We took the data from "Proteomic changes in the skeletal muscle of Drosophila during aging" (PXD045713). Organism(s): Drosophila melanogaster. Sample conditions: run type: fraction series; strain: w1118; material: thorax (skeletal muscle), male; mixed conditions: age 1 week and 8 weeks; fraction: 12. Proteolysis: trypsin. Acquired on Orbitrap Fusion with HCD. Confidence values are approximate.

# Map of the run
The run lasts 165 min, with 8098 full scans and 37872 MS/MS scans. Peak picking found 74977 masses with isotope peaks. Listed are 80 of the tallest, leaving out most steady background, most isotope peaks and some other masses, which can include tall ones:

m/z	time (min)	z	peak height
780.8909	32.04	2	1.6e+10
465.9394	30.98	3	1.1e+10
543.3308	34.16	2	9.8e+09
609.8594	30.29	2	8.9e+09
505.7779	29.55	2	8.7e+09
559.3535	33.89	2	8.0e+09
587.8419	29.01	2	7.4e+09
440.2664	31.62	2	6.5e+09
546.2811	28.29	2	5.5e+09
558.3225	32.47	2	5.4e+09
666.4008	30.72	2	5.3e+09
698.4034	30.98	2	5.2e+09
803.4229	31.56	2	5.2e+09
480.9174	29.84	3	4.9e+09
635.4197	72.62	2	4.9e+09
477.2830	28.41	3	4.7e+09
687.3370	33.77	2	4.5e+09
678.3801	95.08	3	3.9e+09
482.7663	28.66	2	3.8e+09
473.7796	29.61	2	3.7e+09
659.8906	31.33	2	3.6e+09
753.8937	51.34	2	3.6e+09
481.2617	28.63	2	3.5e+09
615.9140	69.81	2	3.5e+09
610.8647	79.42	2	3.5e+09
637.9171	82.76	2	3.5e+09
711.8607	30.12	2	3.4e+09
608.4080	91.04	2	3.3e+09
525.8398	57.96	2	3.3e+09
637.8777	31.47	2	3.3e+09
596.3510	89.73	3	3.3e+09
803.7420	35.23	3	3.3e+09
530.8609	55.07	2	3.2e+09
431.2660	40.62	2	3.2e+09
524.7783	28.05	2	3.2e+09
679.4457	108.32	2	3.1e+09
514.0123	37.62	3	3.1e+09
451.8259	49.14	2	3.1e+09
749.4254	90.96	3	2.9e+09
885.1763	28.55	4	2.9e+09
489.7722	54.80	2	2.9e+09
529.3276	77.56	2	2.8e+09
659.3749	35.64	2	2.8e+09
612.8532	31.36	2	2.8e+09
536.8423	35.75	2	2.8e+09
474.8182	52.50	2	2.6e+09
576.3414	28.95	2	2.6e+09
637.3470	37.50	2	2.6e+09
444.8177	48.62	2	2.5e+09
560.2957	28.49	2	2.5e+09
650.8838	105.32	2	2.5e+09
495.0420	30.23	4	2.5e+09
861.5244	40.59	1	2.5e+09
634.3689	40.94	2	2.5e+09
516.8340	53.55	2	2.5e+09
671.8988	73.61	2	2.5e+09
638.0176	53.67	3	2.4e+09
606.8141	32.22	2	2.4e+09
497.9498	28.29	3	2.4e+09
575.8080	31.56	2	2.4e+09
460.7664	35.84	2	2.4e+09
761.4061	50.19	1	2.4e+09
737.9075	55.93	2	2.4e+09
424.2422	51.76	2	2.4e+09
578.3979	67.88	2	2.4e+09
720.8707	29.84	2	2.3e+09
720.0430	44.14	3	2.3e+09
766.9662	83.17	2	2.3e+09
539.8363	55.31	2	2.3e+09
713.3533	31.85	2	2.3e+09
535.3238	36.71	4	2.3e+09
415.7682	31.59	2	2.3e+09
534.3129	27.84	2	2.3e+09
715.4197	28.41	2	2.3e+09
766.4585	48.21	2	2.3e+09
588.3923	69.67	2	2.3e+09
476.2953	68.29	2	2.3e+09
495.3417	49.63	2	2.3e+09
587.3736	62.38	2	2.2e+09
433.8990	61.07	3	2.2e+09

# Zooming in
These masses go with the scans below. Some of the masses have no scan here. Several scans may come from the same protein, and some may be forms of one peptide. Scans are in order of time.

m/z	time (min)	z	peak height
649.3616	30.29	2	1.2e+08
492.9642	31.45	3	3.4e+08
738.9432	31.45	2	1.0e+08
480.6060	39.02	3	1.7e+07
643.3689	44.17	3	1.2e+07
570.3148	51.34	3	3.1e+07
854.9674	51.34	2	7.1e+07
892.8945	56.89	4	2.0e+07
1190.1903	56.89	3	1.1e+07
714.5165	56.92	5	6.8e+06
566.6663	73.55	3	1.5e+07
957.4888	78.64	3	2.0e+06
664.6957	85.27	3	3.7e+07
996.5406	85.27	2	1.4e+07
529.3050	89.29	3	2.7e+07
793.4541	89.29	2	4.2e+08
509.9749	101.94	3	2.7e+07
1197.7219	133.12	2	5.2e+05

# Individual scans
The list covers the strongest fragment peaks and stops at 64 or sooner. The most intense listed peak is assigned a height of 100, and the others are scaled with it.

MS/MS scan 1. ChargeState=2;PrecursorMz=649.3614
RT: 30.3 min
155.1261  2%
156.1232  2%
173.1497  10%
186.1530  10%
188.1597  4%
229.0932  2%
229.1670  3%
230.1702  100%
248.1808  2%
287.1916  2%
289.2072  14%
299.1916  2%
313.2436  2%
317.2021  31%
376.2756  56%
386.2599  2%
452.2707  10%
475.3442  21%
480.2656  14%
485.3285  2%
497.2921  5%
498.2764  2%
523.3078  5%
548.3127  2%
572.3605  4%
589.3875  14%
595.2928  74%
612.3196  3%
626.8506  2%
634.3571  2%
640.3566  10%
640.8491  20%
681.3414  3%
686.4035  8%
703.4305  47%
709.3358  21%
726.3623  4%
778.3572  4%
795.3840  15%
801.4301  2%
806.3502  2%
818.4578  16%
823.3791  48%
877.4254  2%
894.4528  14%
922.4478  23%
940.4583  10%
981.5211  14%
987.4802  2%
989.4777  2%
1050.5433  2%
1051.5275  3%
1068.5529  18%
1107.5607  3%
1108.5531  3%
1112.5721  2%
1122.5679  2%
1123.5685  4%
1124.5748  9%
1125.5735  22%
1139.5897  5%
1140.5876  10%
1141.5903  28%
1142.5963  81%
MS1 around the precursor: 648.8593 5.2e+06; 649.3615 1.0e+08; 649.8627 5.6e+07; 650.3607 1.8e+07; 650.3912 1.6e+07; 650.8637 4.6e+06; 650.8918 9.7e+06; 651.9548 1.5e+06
Peak annotations:
y1	376.2756
y2	475.3442
y3	589.3875
y4	703.4305
y5	818.4578
y6	981.5211
b1	317.2021
b2	480.2656
b3	595.2928
b4	709.3358
b5	823.3791
b6	922.4478
y3-NH3	572.3605
y4-NH3	686.4035
y5-NH3	801.4301
b5-NH3	806.3502
a1	289.2072
a2	452.2707
a4	681.3414
a5	795.3840
a6	894.4528
parent-H2O++	640.3566
parent-NH3++	640.8491
internal NN	229.0932
tag ion	230.1702
Candidate: (+229.16)-SYDNNVK(+229.16)
Assignment confidence: almost certain, 99%
Source protein: Alpha-mannosidase (CG9468-RA, T2GG67)

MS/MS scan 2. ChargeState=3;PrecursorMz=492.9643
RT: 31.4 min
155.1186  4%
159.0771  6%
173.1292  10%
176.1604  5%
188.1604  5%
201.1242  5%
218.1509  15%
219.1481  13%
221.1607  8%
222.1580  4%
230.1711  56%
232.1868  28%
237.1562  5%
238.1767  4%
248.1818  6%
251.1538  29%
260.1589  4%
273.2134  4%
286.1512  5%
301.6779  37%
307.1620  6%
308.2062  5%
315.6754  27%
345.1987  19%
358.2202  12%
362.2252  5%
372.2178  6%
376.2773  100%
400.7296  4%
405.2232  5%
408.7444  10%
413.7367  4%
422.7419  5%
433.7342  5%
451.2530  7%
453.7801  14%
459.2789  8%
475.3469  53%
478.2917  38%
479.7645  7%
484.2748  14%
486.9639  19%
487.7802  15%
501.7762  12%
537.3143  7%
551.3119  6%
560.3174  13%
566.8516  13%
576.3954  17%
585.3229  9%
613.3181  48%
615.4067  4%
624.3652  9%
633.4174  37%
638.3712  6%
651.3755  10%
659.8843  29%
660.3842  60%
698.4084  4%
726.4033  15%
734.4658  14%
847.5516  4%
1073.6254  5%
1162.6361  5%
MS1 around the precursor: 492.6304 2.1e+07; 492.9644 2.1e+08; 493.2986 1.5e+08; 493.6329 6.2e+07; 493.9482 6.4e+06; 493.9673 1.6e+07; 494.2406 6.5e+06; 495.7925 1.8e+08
Peak annotations:
y1	376.2773
y2	475.3469
y2++	238.1767
y3	576.3954
y4	633.4174
y5	734.4658
y6	847.5516
y8++	566.8516
b1	345.1987
b2++	251.1538
b3++	315.6754
b4++	372.2178
b5++	422.7419
b6++	451.2530
b7++	501.7762
b8++	551.3119
y4-H2O	615.4067
y4-H2O++	308.2062
b2-NH3	484.2748
b3-NH3	613.3181
b3-NH3++	307.1620
b4-NH3	726.4033
b5-H2O++	413.7367
parent-H2O+++	486.9639
internal TG	159.0771
internal TV-CO	173.1292
internal TV	201.1242
internal RE	286.1512
tag ion	230.1711
Candidate: (+229.16)-DRELTGTVK(+229.16)
Assignment confidence: almost certain, 99%
Source protein: Flotillin-2 (Flo2, O61492)

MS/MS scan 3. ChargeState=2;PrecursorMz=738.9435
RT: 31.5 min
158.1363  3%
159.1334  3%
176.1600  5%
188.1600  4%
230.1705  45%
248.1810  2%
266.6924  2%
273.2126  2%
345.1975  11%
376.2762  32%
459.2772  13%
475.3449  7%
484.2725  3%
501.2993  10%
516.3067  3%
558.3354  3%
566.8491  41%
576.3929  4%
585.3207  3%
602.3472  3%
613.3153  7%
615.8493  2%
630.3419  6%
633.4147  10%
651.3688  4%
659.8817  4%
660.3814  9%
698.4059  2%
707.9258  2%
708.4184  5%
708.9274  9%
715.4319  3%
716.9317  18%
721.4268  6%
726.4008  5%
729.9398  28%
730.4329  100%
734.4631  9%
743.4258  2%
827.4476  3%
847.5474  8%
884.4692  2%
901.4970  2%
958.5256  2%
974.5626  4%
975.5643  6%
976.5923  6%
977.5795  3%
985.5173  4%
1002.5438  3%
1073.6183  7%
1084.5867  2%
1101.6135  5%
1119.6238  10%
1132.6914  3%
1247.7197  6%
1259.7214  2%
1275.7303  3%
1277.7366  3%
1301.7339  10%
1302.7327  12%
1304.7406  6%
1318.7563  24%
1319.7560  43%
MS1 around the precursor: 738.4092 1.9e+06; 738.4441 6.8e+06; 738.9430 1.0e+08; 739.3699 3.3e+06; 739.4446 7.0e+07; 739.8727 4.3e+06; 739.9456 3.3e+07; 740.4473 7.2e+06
The same neutral mass as scan 2, in a different charge state and at about the same time. Shared peaks include that scan's b1, y1, y2, y3, y4, y5, y6 and y8++.
Peak annotations:
y1	376.2762
y2	475.3449
y3	576.3929
y4	633.4147
y5	734.4631
y6	847.5474
y7	976.5923
y8	1132.6914
y8++	566.8491
b1	345.1975
b2	501.2993
b3	630.3419
b4	743.4258
b6	901.4970
b7	1002.5438
b8	1101.6135
y8-NH3++	558.3354
b2-NH3	484.2725
b3-NH3	613.3153
b4-NH3	726.4008
b5-NH3	827.4476
b6-NH3	884.4692
b7-NH3	985.5173
b8-NH3	1084.5867
a3	602.3472
a4	715.4319
a8	1073.6183
parent-H2O++	729.9398
parent-NH3++	730.4329
tag ion	230.1705
Candidate: (+229.16)-DRELTGTVK(+229.16)
Assignment confidence: almost certain, 99%
Source protein: Flotillin-2 (Flo2, O61492)

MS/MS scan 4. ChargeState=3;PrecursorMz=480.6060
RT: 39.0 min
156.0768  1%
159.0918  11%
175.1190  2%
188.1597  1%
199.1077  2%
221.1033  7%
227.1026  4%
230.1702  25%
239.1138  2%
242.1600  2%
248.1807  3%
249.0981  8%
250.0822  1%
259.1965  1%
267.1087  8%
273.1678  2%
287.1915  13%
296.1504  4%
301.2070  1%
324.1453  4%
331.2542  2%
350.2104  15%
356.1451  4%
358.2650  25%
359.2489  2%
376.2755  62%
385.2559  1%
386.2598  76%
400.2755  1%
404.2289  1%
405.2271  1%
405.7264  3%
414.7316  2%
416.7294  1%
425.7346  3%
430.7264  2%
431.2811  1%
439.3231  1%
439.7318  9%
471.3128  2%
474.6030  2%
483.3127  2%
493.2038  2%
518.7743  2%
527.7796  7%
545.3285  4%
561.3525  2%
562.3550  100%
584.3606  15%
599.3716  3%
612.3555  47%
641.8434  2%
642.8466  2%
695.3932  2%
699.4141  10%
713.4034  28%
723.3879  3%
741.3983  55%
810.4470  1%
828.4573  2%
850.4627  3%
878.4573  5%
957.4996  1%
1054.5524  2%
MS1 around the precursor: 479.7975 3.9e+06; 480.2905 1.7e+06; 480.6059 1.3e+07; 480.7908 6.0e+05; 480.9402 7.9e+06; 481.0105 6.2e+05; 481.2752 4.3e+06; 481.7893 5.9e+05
Peak annotations:
y1	376.2755
y2	562.3550
y3	699.4141
y3++	350.2104
y4	828.4573
y4++	414.7316
y5	957.4996
y6	1054.5524
y6++	527.7796
b1	287.1915
b2	386.2598
b3	483.3127
b4	612.3555
b5	741.3983
b6	878.4573
b6++	439.7318
y1-NH3	359.2489
y2-NH3	545.3285
y2-NH3++	273.1678
y4-H2O	810.4470
y4-H2O++	405.7264
y6-H2O++	518.7743
b5-H2O	723.3879
b6-H2O++	430.7264
a1	259.1965
a2	358.2650
a4	584.3606
a5	713.4034
a6	850.4627
parent-H2O+++	474.6030
internal PE-CO	199.1077
internal PE	227.1026
internal EH-CO	239.1138
internal EH-H2O	249.0981
internal EH	267.1087
internal HW-CO	296.1504
internal HW	324.1453
internal PEE	356.1451
internal PEEH	493.2038
imm(W)	159.0918
tag ion	230.1702
Candidate: (+229.16)-GVPEEHWK(+229.16)
Assignment confidence: almost certain, 99%
Source protein: Male-enhanced antigen 1 (Dmel\CG14341, Q7KU06)

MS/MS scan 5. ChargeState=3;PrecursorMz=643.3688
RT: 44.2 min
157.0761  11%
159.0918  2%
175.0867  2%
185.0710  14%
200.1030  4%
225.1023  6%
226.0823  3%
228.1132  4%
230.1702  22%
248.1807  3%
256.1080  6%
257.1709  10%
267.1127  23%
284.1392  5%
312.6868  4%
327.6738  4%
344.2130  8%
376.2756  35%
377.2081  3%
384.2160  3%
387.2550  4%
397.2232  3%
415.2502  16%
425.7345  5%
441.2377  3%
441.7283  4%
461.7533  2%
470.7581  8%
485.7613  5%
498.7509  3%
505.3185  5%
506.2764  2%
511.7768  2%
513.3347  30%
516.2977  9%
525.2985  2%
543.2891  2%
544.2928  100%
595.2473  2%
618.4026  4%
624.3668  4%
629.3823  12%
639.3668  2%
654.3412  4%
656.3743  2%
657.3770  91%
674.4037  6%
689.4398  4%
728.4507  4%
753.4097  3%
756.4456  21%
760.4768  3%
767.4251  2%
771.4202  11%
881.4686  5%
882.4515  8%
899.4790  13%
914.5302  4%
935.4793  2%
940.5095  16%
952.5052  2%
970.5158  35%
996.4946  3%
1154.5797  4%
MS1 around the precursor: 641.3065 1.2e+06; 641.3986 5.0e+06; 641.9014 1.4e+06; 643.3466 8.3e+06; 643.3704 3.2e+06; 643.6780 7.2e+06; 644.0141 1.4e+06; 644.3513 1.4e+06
Peak annotations:
y1	376.2756
y2	505.3185
y3	618.4026
y4	689.4398
y5	760.4768
b3	525.2985
b4	654.3412
b4++	327.6738
b5	767.4251
b5++	384.2160
b6-H2O++	425.7345
b8-H2O++	511.7768
tag ion	230.1702
Candidate: (+229.16)-SHAELTATQAALEK(+229.16)
Assignment confidence: highly likely, 90%
Source protein: Histone acetyltransferase MOF (mof, O02193)

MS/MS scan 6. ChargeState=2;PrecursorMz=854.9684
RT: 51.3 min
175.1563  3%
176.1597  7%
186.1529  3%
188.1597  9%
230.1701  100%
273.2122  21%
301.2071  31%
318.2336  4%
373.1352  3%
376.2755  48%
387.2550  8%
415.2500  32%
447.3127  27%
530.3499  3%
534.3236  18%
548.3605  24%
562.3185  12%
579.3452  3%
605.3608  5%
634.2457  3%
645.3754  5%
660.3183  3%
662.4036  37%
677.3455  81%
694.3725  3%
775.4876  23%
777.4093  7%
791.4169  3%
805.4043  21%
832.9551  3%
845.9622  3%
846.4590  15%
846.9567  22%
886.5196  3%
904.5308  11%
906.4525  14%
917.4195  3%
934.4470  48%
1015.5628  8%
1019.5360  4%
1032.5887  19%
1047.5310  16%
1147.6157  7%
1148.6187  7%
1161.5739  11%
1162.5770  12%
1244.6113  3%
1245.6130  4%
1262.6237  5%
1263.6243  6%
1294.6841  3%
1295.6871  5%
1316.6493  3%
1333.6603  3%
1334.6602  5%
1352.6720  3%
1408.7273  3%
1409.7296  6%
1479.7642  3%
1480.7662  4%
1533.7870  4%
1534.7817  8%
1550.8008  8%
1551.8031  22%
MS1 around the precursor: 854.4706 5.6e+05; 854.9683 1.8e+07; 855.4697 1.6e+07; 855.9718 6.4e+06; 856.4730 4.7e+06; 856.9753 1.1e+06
Peak annotations:
y1	376.2755
y2	447.3127
y3	548.3605
y4	662.4036
y5	775.4876
y6	904.5308
y7	1032.5887
y8	1147.6157
y9	1294.6841
y10	1408.7273
b1	301.2071
b2	415.2500
b3	562.3185
b4	677.3455
b5	805.4043
b6	934.4470
b7	1047.5310
b8	1161.5739
b9	1262.6237
b10	1333.6603
y3-H2O	530.3499
y4-NH3	645.3754
y6-H2O	886.5196
y7-NH3	1015.5628
b4-NH3	660.3183
b6-NH3	917.4195
b9-H2O	1244.6113
a1	273.2122
a2	387.2550
a3	534.3236
a5	777.4093
a6	906.4525
a7	1019.5360
parent-H2O++	845.9622
parent-NH3++	846.4590
internal DQE	373.1352
tag ion	230.1701
parent-NH3++ isotope	846.9567
y8 isotope	1148.6187
b8 isotope	1162.5770
b9-H2O isotope	1245.6130
b9 isotope	1263.6243
y9 isotope	1295.6871
b10 isotope	1334.6602
Candidate: (+229.16)-ANFDQEINTAK(+229.16)
Assignment confidence: almost certain, 99%
Source protein: Flotillin-2 (Flo2, O61492)

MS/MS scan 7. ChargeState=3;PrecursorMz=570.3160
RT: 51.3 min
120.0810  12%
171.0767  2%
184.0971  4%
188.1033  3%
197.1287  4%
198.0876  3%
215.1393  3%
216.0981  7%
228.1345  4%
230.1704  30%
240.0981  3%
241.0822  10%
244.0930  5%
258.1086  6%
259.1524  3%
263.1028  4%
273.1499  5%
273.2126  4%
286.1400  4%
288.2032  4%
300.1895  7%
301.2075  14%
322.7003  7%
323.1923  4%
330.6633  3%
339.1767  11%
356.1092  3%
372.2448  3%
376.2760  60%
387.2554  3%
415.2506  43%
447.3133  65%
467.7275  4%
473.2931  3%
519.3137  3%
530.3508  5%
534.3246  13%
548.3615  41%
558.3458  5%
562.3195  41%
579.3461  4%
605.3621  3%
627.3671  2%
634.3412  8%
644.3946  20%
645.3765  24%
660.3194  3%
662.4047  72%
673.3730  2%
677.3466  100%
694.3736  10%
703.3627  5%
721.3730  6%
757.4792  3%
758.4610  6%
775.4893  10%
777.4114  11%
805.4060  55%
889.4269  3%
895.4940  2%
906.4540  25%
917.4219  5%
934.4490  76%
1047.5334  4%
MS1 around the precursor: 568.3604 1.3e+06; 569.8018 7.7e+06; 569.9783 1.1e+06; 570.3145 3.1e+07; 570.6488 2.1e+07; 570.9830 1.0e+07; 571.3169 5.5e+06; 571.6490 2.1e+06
The same neutral mass as scan 6, at another charge and at about the same time. Shared peaks include that scan's b5, b6, b7, y1, y2, y3, y4 and y5.
Peak annotations:
y1	376.2760
y2	447.3133
y3	548.3615
y4	662.4047
y5	775.4893
b1	301.2075
b2	415.2506
b3	562.3195
b4	677.3466
b5	805.4060
b6	934.4490
b7	1047.5334
y3-H2O	530.3508
y4-H2O	644.3946
y4-NH3	645.3765
y4-H2O++	322.7003
y4-NH3++	323.1923
y5-H2O	757.4792
y5-NH3	758.4610
b4-NH3	660.3194
b6-NH3	917.4219
a1	273.2126
a2	387.2554
a3	534.3246
a5	777.4114
a6	906.4540
internal NT-CO	188.1033
internal NT-H2O	198.0876
internal NT	216.0981
internal IN	228.1345
internal QE-H2O	240.0981
internal DQ	244.0930
internal QE	258.1086
internal FD	263.1028
imm(F)	120.0810
tag ion	230.1704
Candidate: (+229.16)-ANFDQEINTAK(+229.16)
Assignment confidence: almost certain, 99%
Source protein: Flotillin-2 (Flo2, O61492)

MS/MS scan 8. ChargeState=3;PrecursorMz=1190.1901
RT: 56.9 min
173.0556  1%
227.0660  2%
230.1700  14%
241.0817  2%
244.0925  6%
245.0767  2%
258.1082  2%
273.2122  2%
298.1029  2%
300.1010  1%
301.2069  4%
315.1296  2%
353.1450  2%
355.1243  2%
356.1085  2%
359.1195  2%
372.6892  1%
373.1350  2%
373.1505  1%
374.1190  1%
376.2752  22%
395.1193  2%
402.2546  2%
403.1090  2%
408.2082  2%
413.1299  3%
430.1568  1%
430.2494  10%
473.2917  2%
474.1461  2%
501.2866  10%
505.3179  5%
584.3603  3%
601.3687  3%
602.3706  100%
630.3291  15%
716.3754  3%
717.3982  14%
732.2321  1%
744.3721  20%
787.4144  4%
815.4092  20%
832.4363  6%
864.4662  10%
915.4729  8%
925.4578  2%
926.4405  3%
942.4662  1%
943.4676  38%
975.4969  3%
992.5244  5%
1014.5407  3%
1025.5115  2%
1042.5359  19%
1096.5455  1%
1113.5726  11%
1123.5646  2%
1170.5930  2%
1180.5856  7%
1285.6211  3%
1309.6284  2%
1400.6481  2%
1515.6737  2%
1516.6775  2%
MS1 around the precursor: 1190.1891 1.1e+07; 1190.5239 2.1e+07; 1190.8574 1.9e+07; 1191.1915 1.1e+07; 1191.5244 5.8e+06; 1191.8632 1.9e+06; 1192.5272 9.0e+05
Peak annotations:
y1	376.2752
y2	505.3179
y3	602.3706
y4	717.3982
y5	864.4662
y6	992.5244
y7	1123.5646
y8	1180.5856
y9	1309.6284
b1	301.2069
b2	430.2494
b3	501.2866
b4	630.3291
b5	744.3721
b6	815.4092
b7	943.4676
b8	1042.5359
b9	1113.5726
b10	1170.5930
b11	1285.6211
b12	1400.6481
b13	1515.6737
y3-H2O	584.3603
y6-NH3	975.4969
b7-H2O	925.4578
b7-NH3	926.4405
b8-NH3	1025.5115
b9-NH3	1096.5455
a1	273.2122
a2	402.2546
a3	473.2917
a5	716.3754
a6	787.4144
a7	915.4729
a8	1014.5407
internal GD	173.0556
internal DE-H2O	227.0660
internal EN	244.0925
internal DE	245.0767
internal QE	258.1082
internal AEN	315.1296
internal DQE-H2O	355.1243
internal DEE-H2O	356.1085
internal AGDD	359.1195
internal DQE	373.1350
internal DEE	374.1190
internal GDDD	403.1090
internal DQEG	430.1568
tag ion	230.1700
b13 isotope	1516.6775
Candidate: (+229.16)-AEAENAQVAGDDDEEDGADQEGMQFDPEK(+229.16)
Assignment confidence: almost certain, 99%
Source protein: Eukaryotic translation initiation factor 2 subunit 1 (eIF2alpha, P41374)

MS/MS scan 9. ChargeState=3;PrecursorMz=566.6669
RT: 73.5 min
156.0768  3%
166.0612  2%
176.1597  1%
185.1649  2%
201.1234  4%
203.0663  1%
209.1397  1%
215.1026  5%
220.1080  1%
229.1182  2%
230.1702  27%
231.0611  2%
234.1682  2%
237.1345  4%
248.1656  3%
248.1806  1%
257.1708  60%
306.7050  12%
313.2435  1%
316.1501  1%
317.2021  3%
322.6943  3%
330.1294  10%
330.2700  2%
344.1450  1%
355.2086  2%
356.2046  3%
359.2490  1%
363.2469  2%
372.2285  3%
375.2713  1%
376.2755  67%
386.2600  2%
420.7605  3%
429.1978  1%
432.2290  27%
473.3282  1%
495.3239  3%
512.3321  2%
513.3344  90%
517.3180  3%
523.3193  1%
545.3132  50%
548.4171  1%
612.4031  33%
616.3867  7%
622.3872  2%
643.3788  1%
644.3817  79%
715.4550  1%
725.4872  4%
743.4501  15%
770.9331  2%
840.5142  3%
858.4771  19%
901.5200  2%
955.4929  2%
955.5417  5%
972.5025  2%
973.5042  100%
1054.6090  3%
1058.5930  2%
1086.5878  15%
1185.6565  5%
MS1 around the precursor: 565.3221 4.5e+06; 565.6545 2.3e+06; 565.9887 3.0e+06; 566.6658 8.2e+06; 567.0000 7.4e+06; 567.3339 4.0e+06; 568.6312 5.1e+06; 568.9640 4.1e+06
Peak annotations:
y1	376.2755
y2	513.3344
y2++	257.1708
y3	612.4031
y3++	306.7050
y4	725.4872
y4++	363.2469
y5	840.5142
y5++	420.7605
y6	955.5417
y7	1054.6090
b1	317.2021
b2	432.2290
b3	545.3132
b4	644.3817
b5	743.4501
b6	858.4771
b7	973.5042
b8	1086.5878
b9	1185.6565
y1-NH3	359.2490
y2-H2O	495.3239
b7-H2O	955.4929
a3	517.3180
a4	616.3867
a5	715.4550
a8	1058.5930
internal DL-CO	201.1234
internal DD-CO	203.0663
internal VH-CO	209.1397
internal VD	215.1026
internal DL	229.1182
internal DD	231.0611
internal VH	237.1345
internal VDD	330.1294
internal DDI	344.1450
internal VVDD	429.1978
tag ion	230.1702
Candidate: (+229.16)-SDLVVDDIVHK(+229.16)
Assignment confidence: almost certain, 99%
Source protein: Serine protease inhibitor 28Dc (Spn28Dc, Q9VLU4)

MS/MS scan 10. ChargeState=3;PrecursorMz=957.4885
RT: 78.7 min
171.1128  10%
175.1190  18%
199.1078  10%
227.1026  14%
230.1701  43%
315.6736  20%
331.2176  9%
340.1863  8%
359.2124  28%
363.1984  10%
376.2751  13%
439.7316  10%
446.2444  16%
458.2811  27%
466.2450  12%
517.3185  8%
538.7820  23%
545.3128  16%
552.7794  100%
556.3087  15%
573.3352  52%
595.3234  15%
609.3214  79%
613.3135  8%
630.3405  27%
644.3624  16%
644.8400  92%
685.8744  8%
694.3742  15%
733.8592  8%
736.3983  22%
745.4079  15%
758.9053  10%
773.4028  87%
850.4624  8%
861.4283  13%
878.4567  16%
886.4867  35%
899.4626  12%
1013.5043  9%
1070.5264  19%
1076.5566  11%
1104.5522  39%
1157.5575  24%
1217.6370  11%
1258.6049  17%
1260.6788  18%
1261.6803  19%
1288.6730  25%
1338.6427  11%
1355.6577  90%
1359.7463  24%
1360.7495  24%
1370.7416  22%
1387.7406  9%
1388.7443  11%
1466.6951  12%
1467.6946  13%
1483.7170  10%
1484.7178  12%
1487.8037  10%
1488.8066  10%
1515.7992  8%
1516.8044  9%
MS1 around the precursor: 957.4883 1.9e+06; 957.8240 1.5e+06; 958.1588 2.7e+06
Peak annotations:
y1	175.1190
y3	363.1984
y5	573.3352
y6	736.3983
y7	899.4626
y8	1013.5043
y9	1070.5264
y10	1157.5575
y11	1258.6049
y12	1355.6577
y13	1483.7170
b3	630.3405
b3++	315.6736
b5	878.4567
b5++	439.7316
b7	1104.5522
b7++	552.7794
b8	1217.6370
b8++	609.3214
b9	1288.6730
b9++	644.8400
b10	1387.7406
b10++	694.3742
b11	1515.7992
y5-NH3	556.3087
y12-NH3	1338.6427
y13-NH3	1466.6951
b3-NH3	613.3135
b5-NH3	861.4283
a5	850.4624
a7	1076.5566
a9	1260.6788
a10	1359.7463
a11	1487.8037
internal AV	171.1128
internal TP	199.1078
internal PE	227.1026
internal PEL	340.1863
tag ion	230.1701
a9 isotope	1261.6803
a10 isotope	1360.7495
b10 isotope	1388.7443
y13-NH3 isotope	1467.6946
y13 isotope	1484.7178
a11 isotope	1488.8066
b11 isotope	1516.8044
Candidate: (+229.16)-REDFTPELAVQPTSGNYYPITSR
Assignment confidence: almost certain, 99%
Source protein: a variant or close relative of Alpha-mannosidase (CG9468-RA, T2GG67)

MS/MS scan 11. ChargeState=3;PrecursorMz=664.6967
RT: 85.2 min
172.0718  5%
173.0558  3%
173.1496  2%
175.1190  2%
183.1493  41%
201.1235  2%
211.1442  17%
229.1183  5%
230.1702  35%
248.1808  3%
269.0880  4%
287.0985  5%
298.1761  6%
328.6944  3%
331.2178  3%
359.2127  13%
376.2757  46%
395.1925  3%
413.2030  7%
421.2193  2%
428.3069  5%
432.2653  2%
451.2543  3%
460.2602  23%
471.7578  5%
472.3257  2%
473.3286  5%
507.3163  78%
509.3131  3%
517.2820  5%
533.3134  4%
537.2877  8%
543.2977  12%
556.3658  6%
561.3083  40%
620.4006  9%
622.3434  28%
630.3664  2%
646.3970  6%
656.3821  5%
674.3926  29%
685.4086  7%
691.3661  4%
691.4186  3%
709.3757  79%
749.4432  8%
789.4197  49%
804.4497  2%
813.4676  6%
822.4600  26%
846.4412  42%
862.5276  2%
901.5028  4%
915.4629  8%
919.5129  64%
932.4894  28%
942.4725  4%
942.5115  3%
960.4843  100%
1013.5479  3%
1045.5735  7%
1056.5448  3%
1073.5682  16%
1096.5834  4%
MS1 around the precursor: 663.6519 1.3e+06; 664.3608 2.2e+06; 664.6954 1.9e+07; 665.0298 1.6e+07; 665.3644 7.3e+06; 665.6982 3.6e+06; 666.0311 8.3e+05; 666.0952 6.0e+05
Peak annotations:
y1	376.2757
y2	507.3163
y3	622.3434
y4	709.3757
y5	822.4600
y6	919.5129
b1	359.2127
b2	460.2602
b3	561.3083
b4	674.3926
b5	789.4197
b6	846.4412
b7	960.4843
b8	1073.5682
y4-H2O	691.3661
y5-H2O	804.4497
y6-H2O	901.5028
y6-H2O++	451.2543
b3-H2O	543.2977
b4-H2O	656.3821
b7-H2O	942.4725
b8-NH3	1056.5448
a1	331.2178
a2	432.2653
a3	533.3134
a4	646.3970
a7	932.4894
a8	1045.5735
internal GN	172.0718
internal DG	173.0558
internal LP-CO	183.1493
internal LS	201.1235
internal LP	211.1442
internal LD	229.1183
internal DGN	287.0985
internal PLS	298.1761
internal PLSD	413.2030
tag ion	230.1702
Candidate: (+229.16)-ETTLDGNLPLSDMK(+229.16)
Assignment confidence: almost certain, 99%
Source protein: Alpha-mannosidase (CG9468-RA, T2GG67)

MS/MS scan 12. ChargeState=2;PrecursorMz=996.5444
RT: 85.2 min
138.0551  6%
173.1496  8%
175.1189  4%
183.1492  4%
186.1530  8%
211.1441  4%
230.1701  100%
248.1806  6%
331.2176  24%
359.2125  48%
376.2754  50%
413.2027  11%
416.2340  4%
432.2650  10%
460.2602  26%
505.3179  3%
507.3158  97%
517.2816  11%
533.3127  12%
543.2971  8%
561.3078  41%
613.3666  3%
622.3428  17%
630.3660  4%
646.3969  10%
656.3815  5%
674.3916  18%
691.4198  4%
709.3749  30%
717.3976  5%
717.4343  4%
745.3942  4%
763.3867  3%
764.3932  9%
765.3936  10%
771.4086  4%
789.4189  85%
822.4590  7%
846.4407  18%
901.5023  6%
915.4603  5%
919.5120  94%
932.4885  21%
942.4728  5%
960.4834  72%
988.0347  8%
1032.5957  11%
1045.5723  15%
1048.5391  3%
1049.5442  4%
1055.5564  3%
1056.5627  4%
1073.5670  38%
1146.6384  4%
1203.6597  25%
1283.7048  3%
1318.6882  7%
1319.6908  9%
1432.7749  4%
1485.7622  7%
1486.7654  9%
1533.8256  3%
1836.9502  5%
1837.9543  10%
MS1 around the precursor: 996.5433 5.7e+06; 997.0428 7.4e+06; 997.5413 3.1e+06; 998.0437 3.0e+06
The same neutral mass as scan 11, at another charge and at about the same time. The peaks in common include that scan's b7, b8, y1, y2, y3, y4, y5 and y6.
Peak annotations:
y1	376.2754
y2	507.3158
y3	622.3428
y4	709.3749
y5	822.4590
y6	919.5120
y7	1032.5957
y8	1146.6384
y9	1203.6597
y10	1318.6882
b1	359.2125
b2	460.2602
b3	561.3078
b4	674.3916
b5	789.4189
b6	846.4407
b7	960.4834
b8	1073.5670
b10	1283.7048
b12	1485.7622
y6-H2O	901.5023
b3-H2O	543.2971
b4-H2O	656.3815
b5-H2O	771.4086
b7-H2O	942.4728
b8-H2O	1055.5564
a1	331.2176
a2	432.2650
a3	533.3127
a4	646.3969
a7	932.4885
a8	1045.5723
parent-NH3++	988.0347
internal LP-CO	183.1492
internal LP	211.1441
internal PLSD	413.2027
tag ion	230.1701
b8-H2O isotope	1056.5627
y10 isotope	1319.6908
b12 isotope	1486.7654
Candidate: (+229.16)-ETTLDGNLPLSDMK(+229.16)
Assignment confidence: almost certain, 99%
Source protein: Alpha-mannosidase (CG9468-RA, T2GG67)

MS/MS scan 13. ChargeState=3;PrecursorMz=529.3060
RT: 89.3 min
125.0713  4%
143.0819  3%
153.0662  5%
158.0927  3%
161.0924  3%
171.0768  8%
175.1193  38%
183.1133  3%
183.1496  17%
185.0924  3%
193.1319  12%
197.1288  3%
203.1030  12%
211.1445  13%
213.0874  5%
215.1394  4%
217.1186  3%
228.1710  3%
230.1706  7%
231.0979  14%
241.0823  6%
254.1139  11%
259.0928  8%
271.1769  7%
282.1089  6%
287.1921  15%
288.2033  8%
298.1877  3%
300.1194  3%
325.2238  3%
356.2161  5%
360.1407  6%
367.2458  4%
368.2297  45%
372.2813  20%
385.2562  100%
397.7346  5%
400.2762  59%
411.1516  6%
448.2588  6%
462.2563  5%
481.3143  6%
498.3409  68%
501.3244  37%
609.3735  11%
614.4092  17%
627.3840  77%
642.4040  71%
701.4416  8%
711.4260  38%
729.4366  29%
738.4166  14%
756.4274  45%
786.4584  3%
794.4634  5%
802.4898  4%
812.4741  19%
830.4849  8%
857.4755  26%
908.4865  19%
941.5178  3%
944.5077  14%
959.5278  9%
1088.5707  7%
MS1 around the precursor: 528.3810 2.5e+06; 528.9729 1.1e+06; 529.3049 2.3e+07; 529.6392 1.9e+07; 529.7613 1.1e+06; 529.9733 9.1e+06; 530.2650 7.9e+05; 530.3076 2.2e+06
Peak annotations:
y1	175.1193
y2	288.2033
y3	385.2562
y3++	193.1319
y4	498.3409
y5	627.3840
y6	756.4274
y7	857.4755
y8	944.5077
b1	287.1921
b2	400.2762
b4	642.4040
b5	729.4366
b6	830.4849
b7	959.5278
b8	1088.5707
y1-NH3	158.0927
y2-NH3	271.1769
y3-H2O	367.2458
y3-NH3	368.2297
y4-NH3	481.3143
y5-H2O	609.3735
y6-H2O	738.4166
b5-H2O	711.4260
b6-H2O	812.4741
b7-H2O	941.5178
a2	372.2813
a3	501.3244
a4	614.4092
a5	701.4416
a6	802.4898
internal LP-CO	183.1496
internal TE-CO	203.1030
internal LP	211.1445
internal TE-H2O	213.0874
internal TE	231.0979
internal EE-H2O	241.0823
internal EE	259.0928
internal LEL	356.2161
internal TEE	360.1407
tag ion	230.1706
Candidate: (+229.16)-GLELSTEELPIR
Assignment confidence: almost certain, 99%
Source protein: Eukaryotic translation initiation factor 2 subunit 1 (eIF2alpha, P41374)

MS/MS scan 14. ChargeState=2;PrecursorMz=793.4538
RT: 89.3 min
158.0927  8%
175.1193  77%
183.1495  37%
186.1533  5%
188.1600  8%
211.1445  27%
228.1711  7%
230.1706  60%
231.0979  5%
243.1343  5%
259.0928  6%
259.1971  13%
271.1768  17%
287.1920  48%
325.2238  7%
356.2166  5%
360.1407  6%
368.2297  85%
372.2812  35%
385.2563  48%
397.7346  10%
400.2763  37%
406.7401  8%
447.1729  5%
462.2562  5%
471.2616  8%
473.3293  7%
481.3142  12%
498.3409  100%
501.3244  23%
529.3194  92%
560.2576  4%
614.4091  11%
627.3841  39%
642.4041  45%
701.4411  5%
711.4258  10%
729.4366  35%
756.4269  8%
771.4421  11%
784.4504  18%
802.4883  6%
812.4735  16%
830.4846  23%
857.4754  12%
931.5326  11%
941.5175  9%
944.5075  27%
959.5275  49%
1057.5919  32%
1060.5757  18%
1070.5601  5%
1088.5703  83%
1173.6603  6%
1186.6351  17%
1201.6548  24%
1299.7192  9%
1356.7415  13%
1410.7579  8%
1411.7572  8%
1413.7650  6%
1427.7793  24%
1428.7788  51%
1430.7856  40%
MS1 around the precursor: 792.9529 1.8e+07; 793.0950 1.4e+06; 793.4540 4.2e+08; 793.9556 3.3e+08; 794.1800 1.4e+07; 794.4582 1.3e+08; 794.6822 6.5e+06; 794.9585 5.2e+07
The same neutral mass as scan 13, in a different charge state and at about the same time. Recurring here: that scan's b8, y1, y3, y4, y5, y6, y7 and y8.
Peak annotations:
y1	175.1193
y3	385.2563
y4	498.3409
y5	627.3841
y6	756.4269
y7	857.4754
y8	944.5075
y9	1057.5919
y10	1186.6351
y11	1299.7192
b1	287.1920
b2	400.2763
b3	529.3194
b4	642.4041
b5	729.4366
b6	830.4846
b7	959.5275
b8	1088.5703
b9	1201.6548
y1-NH3	158.0927
y2-NH3	271.1768
y3-NH3	368.2297
y4-NH3	481.3142
b5-H2O	711.4258
b6-H2O	812.4735
b7-H2O	941.5175
b8-H2O	1070.5601
a1	259.1971
a2	372.2812
a3	501.3244
a4	614.4091
a5	701.4411
a6	802.4883
a7	931.5326
a8	1060.5757
a9	1173.6603
parent-H2O++	784.4504
internal LP-CO	183.1495
internal LP	211.1445
internal TE	231.0979
internal LE	243.1343
internal EE	259.0928
internal LEL	356.2166
internal TEE	360.1407
internal STEE	447.1729
tag ion	230.1706
Candidate: (+229.16)-GLELSTEELPIR
Assignment confidence: almost certain, 99%
Source protein: Eukaryotic translation initiation factor 2 subunit 1 (eIF2alpha, P41374)

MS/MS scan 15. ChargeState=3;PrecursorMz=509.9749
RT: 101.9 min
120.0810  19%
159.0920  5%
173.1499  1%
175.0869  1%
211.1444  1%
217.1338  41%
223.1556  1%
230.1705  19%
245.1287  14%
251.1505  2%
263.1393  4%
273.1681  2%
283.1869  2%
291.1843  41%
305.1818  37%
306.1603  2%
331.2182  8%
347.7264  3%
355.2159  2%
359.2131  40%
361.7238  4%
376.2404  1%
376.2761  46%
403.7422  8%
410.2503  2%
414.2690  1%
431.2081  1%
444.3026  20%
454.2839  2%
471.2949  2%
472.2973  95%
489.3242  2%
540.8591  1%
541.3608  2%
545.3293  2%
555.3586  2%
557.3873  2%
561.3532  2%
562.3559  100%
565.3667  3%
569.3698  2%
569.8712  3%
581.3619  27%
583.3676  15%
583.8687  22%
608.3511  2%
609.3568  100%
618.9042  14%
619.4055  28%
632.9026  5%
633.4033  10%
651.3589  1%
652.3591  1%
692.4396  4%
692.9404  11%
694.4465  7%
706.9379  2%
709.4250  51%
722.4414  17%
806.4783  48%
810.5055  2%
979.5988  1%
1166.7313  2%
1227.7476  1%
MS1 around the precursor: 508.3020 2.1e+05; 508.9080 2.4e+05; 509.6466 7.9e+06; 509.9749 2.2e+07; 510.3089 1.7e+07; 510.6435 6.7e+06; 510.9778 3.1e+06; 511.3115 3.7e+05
Peak annotations:
y1	376.2761
y2	562.3559
y3	709.4250
y3++	355.2159
y4	806.4783
y4++	403.7422
b1	359.2131
b2	472.2973
b3	609.3568
b3++	305.1818
b4	722.4414
b4++	361.7238
b5++	410.2503
y2-NH3	545.3293
y2-NH3++	273.1681
b2-H2O	454.2839
a1	331.2182
a2	444.3026
a3	581.3619
a4	694.4465
internal LP	211.1444
internal PF-CO	217.1338
internal IH-CO	223.1556
internal PF	245.1287
internal IH	251.1505
internal PFW	431.2081
imm(F)	120.0810
imm(W)	159.0920
tag ion	230.1705
Candidate: (+229.16)-EIHLPFWK(+229.16)
Assignment confidence: almost certain, 99%
Source protein: Alpha-mannosidase (CG9468-RA, T2GG67)

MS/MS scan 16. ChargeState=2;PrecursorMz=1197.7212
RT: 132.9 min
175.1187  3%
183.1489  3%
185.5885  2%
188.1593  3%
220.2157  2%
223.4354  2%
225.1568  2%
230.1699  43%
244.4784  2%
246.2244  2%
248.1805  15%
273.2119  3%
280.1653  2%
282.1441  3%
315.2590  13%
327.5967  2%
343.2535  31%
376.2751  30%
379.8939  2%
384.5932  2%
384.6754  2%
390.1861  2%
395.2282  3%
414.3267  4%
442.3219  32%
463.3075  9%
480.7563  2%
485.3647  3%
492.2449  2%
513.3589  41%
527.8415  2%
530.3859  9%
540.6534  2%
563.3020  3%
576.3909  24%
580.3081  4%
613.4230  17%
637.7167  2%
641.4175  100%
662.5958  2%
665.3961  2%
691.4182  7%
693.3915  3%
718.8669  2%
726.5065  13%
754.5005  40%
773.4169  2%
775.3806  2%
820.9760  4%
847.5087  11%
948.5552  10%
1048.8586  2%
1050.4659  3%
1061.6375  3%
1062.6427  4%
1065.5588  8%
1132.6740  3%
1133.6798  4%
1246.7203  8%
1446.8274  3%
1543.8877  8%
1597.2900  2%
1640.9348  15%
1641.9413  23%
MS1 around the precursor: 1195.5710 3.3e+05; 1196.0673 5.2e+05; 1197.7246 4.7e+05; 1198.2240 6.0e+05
Peak annotations:
y1	376.2751
y2	463.3075
y3	576.3909
y4	691.4182
y6	847.5087
y7	948.5552
y8	1061.6375
y9	1132.6740
y10	1246.7203
y12	1446.8274
y13	1543.8877
y14	1640.9348
y14++	820.9760
b1	343.2535
b2	442.3219
b3	513.3589
b4	641.4175
b5	754.5005
a1	315.2590
a2	414.3267
a3	485.3647
a4	613.4230
a5	726.5065
internal PPS	282.1441
internal LPPS	395.2282
internal PPSINA	580.3081
tag ion	230.1699
y9 isotope	1133.6798
y14 isotope	1641.9413
Candidate: (+229.16)-LVAQLPPSINALTGVDLSK(+229.16)
Assignment confidence: almost certain, 99%
Source protein: Flotillin-2 (Flo2, O61492)

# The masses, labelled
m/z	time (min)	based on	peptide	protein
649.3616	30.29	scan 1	(+229.16)-SYDNNVK(+229.16)	Alpha-mannosidase (T2GG67)
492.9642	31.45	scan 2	(+229.16)-DRELTGTVK(+229.16)	Flo2
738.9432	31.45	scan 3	(+229.16)-DRELTGTVK(+229.16)	Flo2
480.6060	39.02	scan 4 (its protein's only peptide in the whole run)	(+229.16)-GVPEEHWK(+229.16)	Male-enhanced antigen 1 (Q7KU06) (rests on one peptide)
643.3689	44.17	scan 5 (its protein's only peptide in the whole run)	(+229.16)-SHAELTATQAALEK(+229.16)	mof (rests on one peptide)
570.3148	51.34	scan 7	(+229.16)-ANFDQEINTAK(+229.16)	Flo2
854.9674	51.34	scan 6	(+229.16)-ANFDQEINTAK(+229.16)	Flo2
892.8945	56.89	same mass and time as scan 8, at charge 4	(+229.16)-AEAENAQVAGDDDEEDGADQEGMQFDPEK(+229.16)	eIF2alpha
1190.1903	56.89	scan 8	(+229.16)-AEAENAQVAGDDDEEDGADQEGMQFDPEK(+229.16)	eIF2alpha
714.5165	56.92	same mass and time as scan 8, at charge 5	(+229.16)-AEAENAQVAGDDDEEDGADQEGMQFDPEK(+229.16)	eIF2alpha
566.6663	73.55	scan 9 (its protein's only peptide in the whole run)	(+229.16)-SDLVVDDIVHK(+229.16)	Spn28Dc (rests on one peptide)
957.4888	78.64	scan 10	(+229.16)-REDFTPELAVQPTSGNYYPITSR	a variant or close relative of Alpha-mannosidase (T2GG67)
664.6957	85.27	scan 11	(+229.16)-ETTLDGNLPLSDMK(+229.16)	Alpha-mannosidase (T2GG67)
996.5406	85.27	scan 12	(+229.16)-ETTLDGNLPLSDMK(+229.16)	Alpha-mannosidase (T2GG67)
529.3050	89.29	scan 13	(+229.16)-GLELSTEELPIR	eIF2alpha
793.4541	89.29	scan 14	(+229.16)-GLELSTEELPIR	eIF2alpha
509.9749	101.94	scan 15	(+229.16)-EIHLPFWK(+229.16)	Alpha-mannosidase (T2GG67)
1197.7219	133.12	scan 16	(+229.16)-LVAQLPPSINALTGVDLSK(+229.16)	Flo2

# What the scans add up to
- Scans 1, 10, 11, 12 and 15: 4 peptides of Alpha-mannosidase (CG9468-RA, T2GG67) or of its close relatives.
- Scans 2, 3, 6, 7 and 16: 3 peptides of Flotillin-2 (Flo2, O61492). These scans cover residues 237-247, 292-300 and 410-428 of its 438 residues.
- Scans 8, 13 and 14: 2 peptides of Eukaryotic translation initiation factor 2 subunit 1 (eIF2alpha, P41374). These scans cover residues 213-224 and 291-319 of its 341 residues.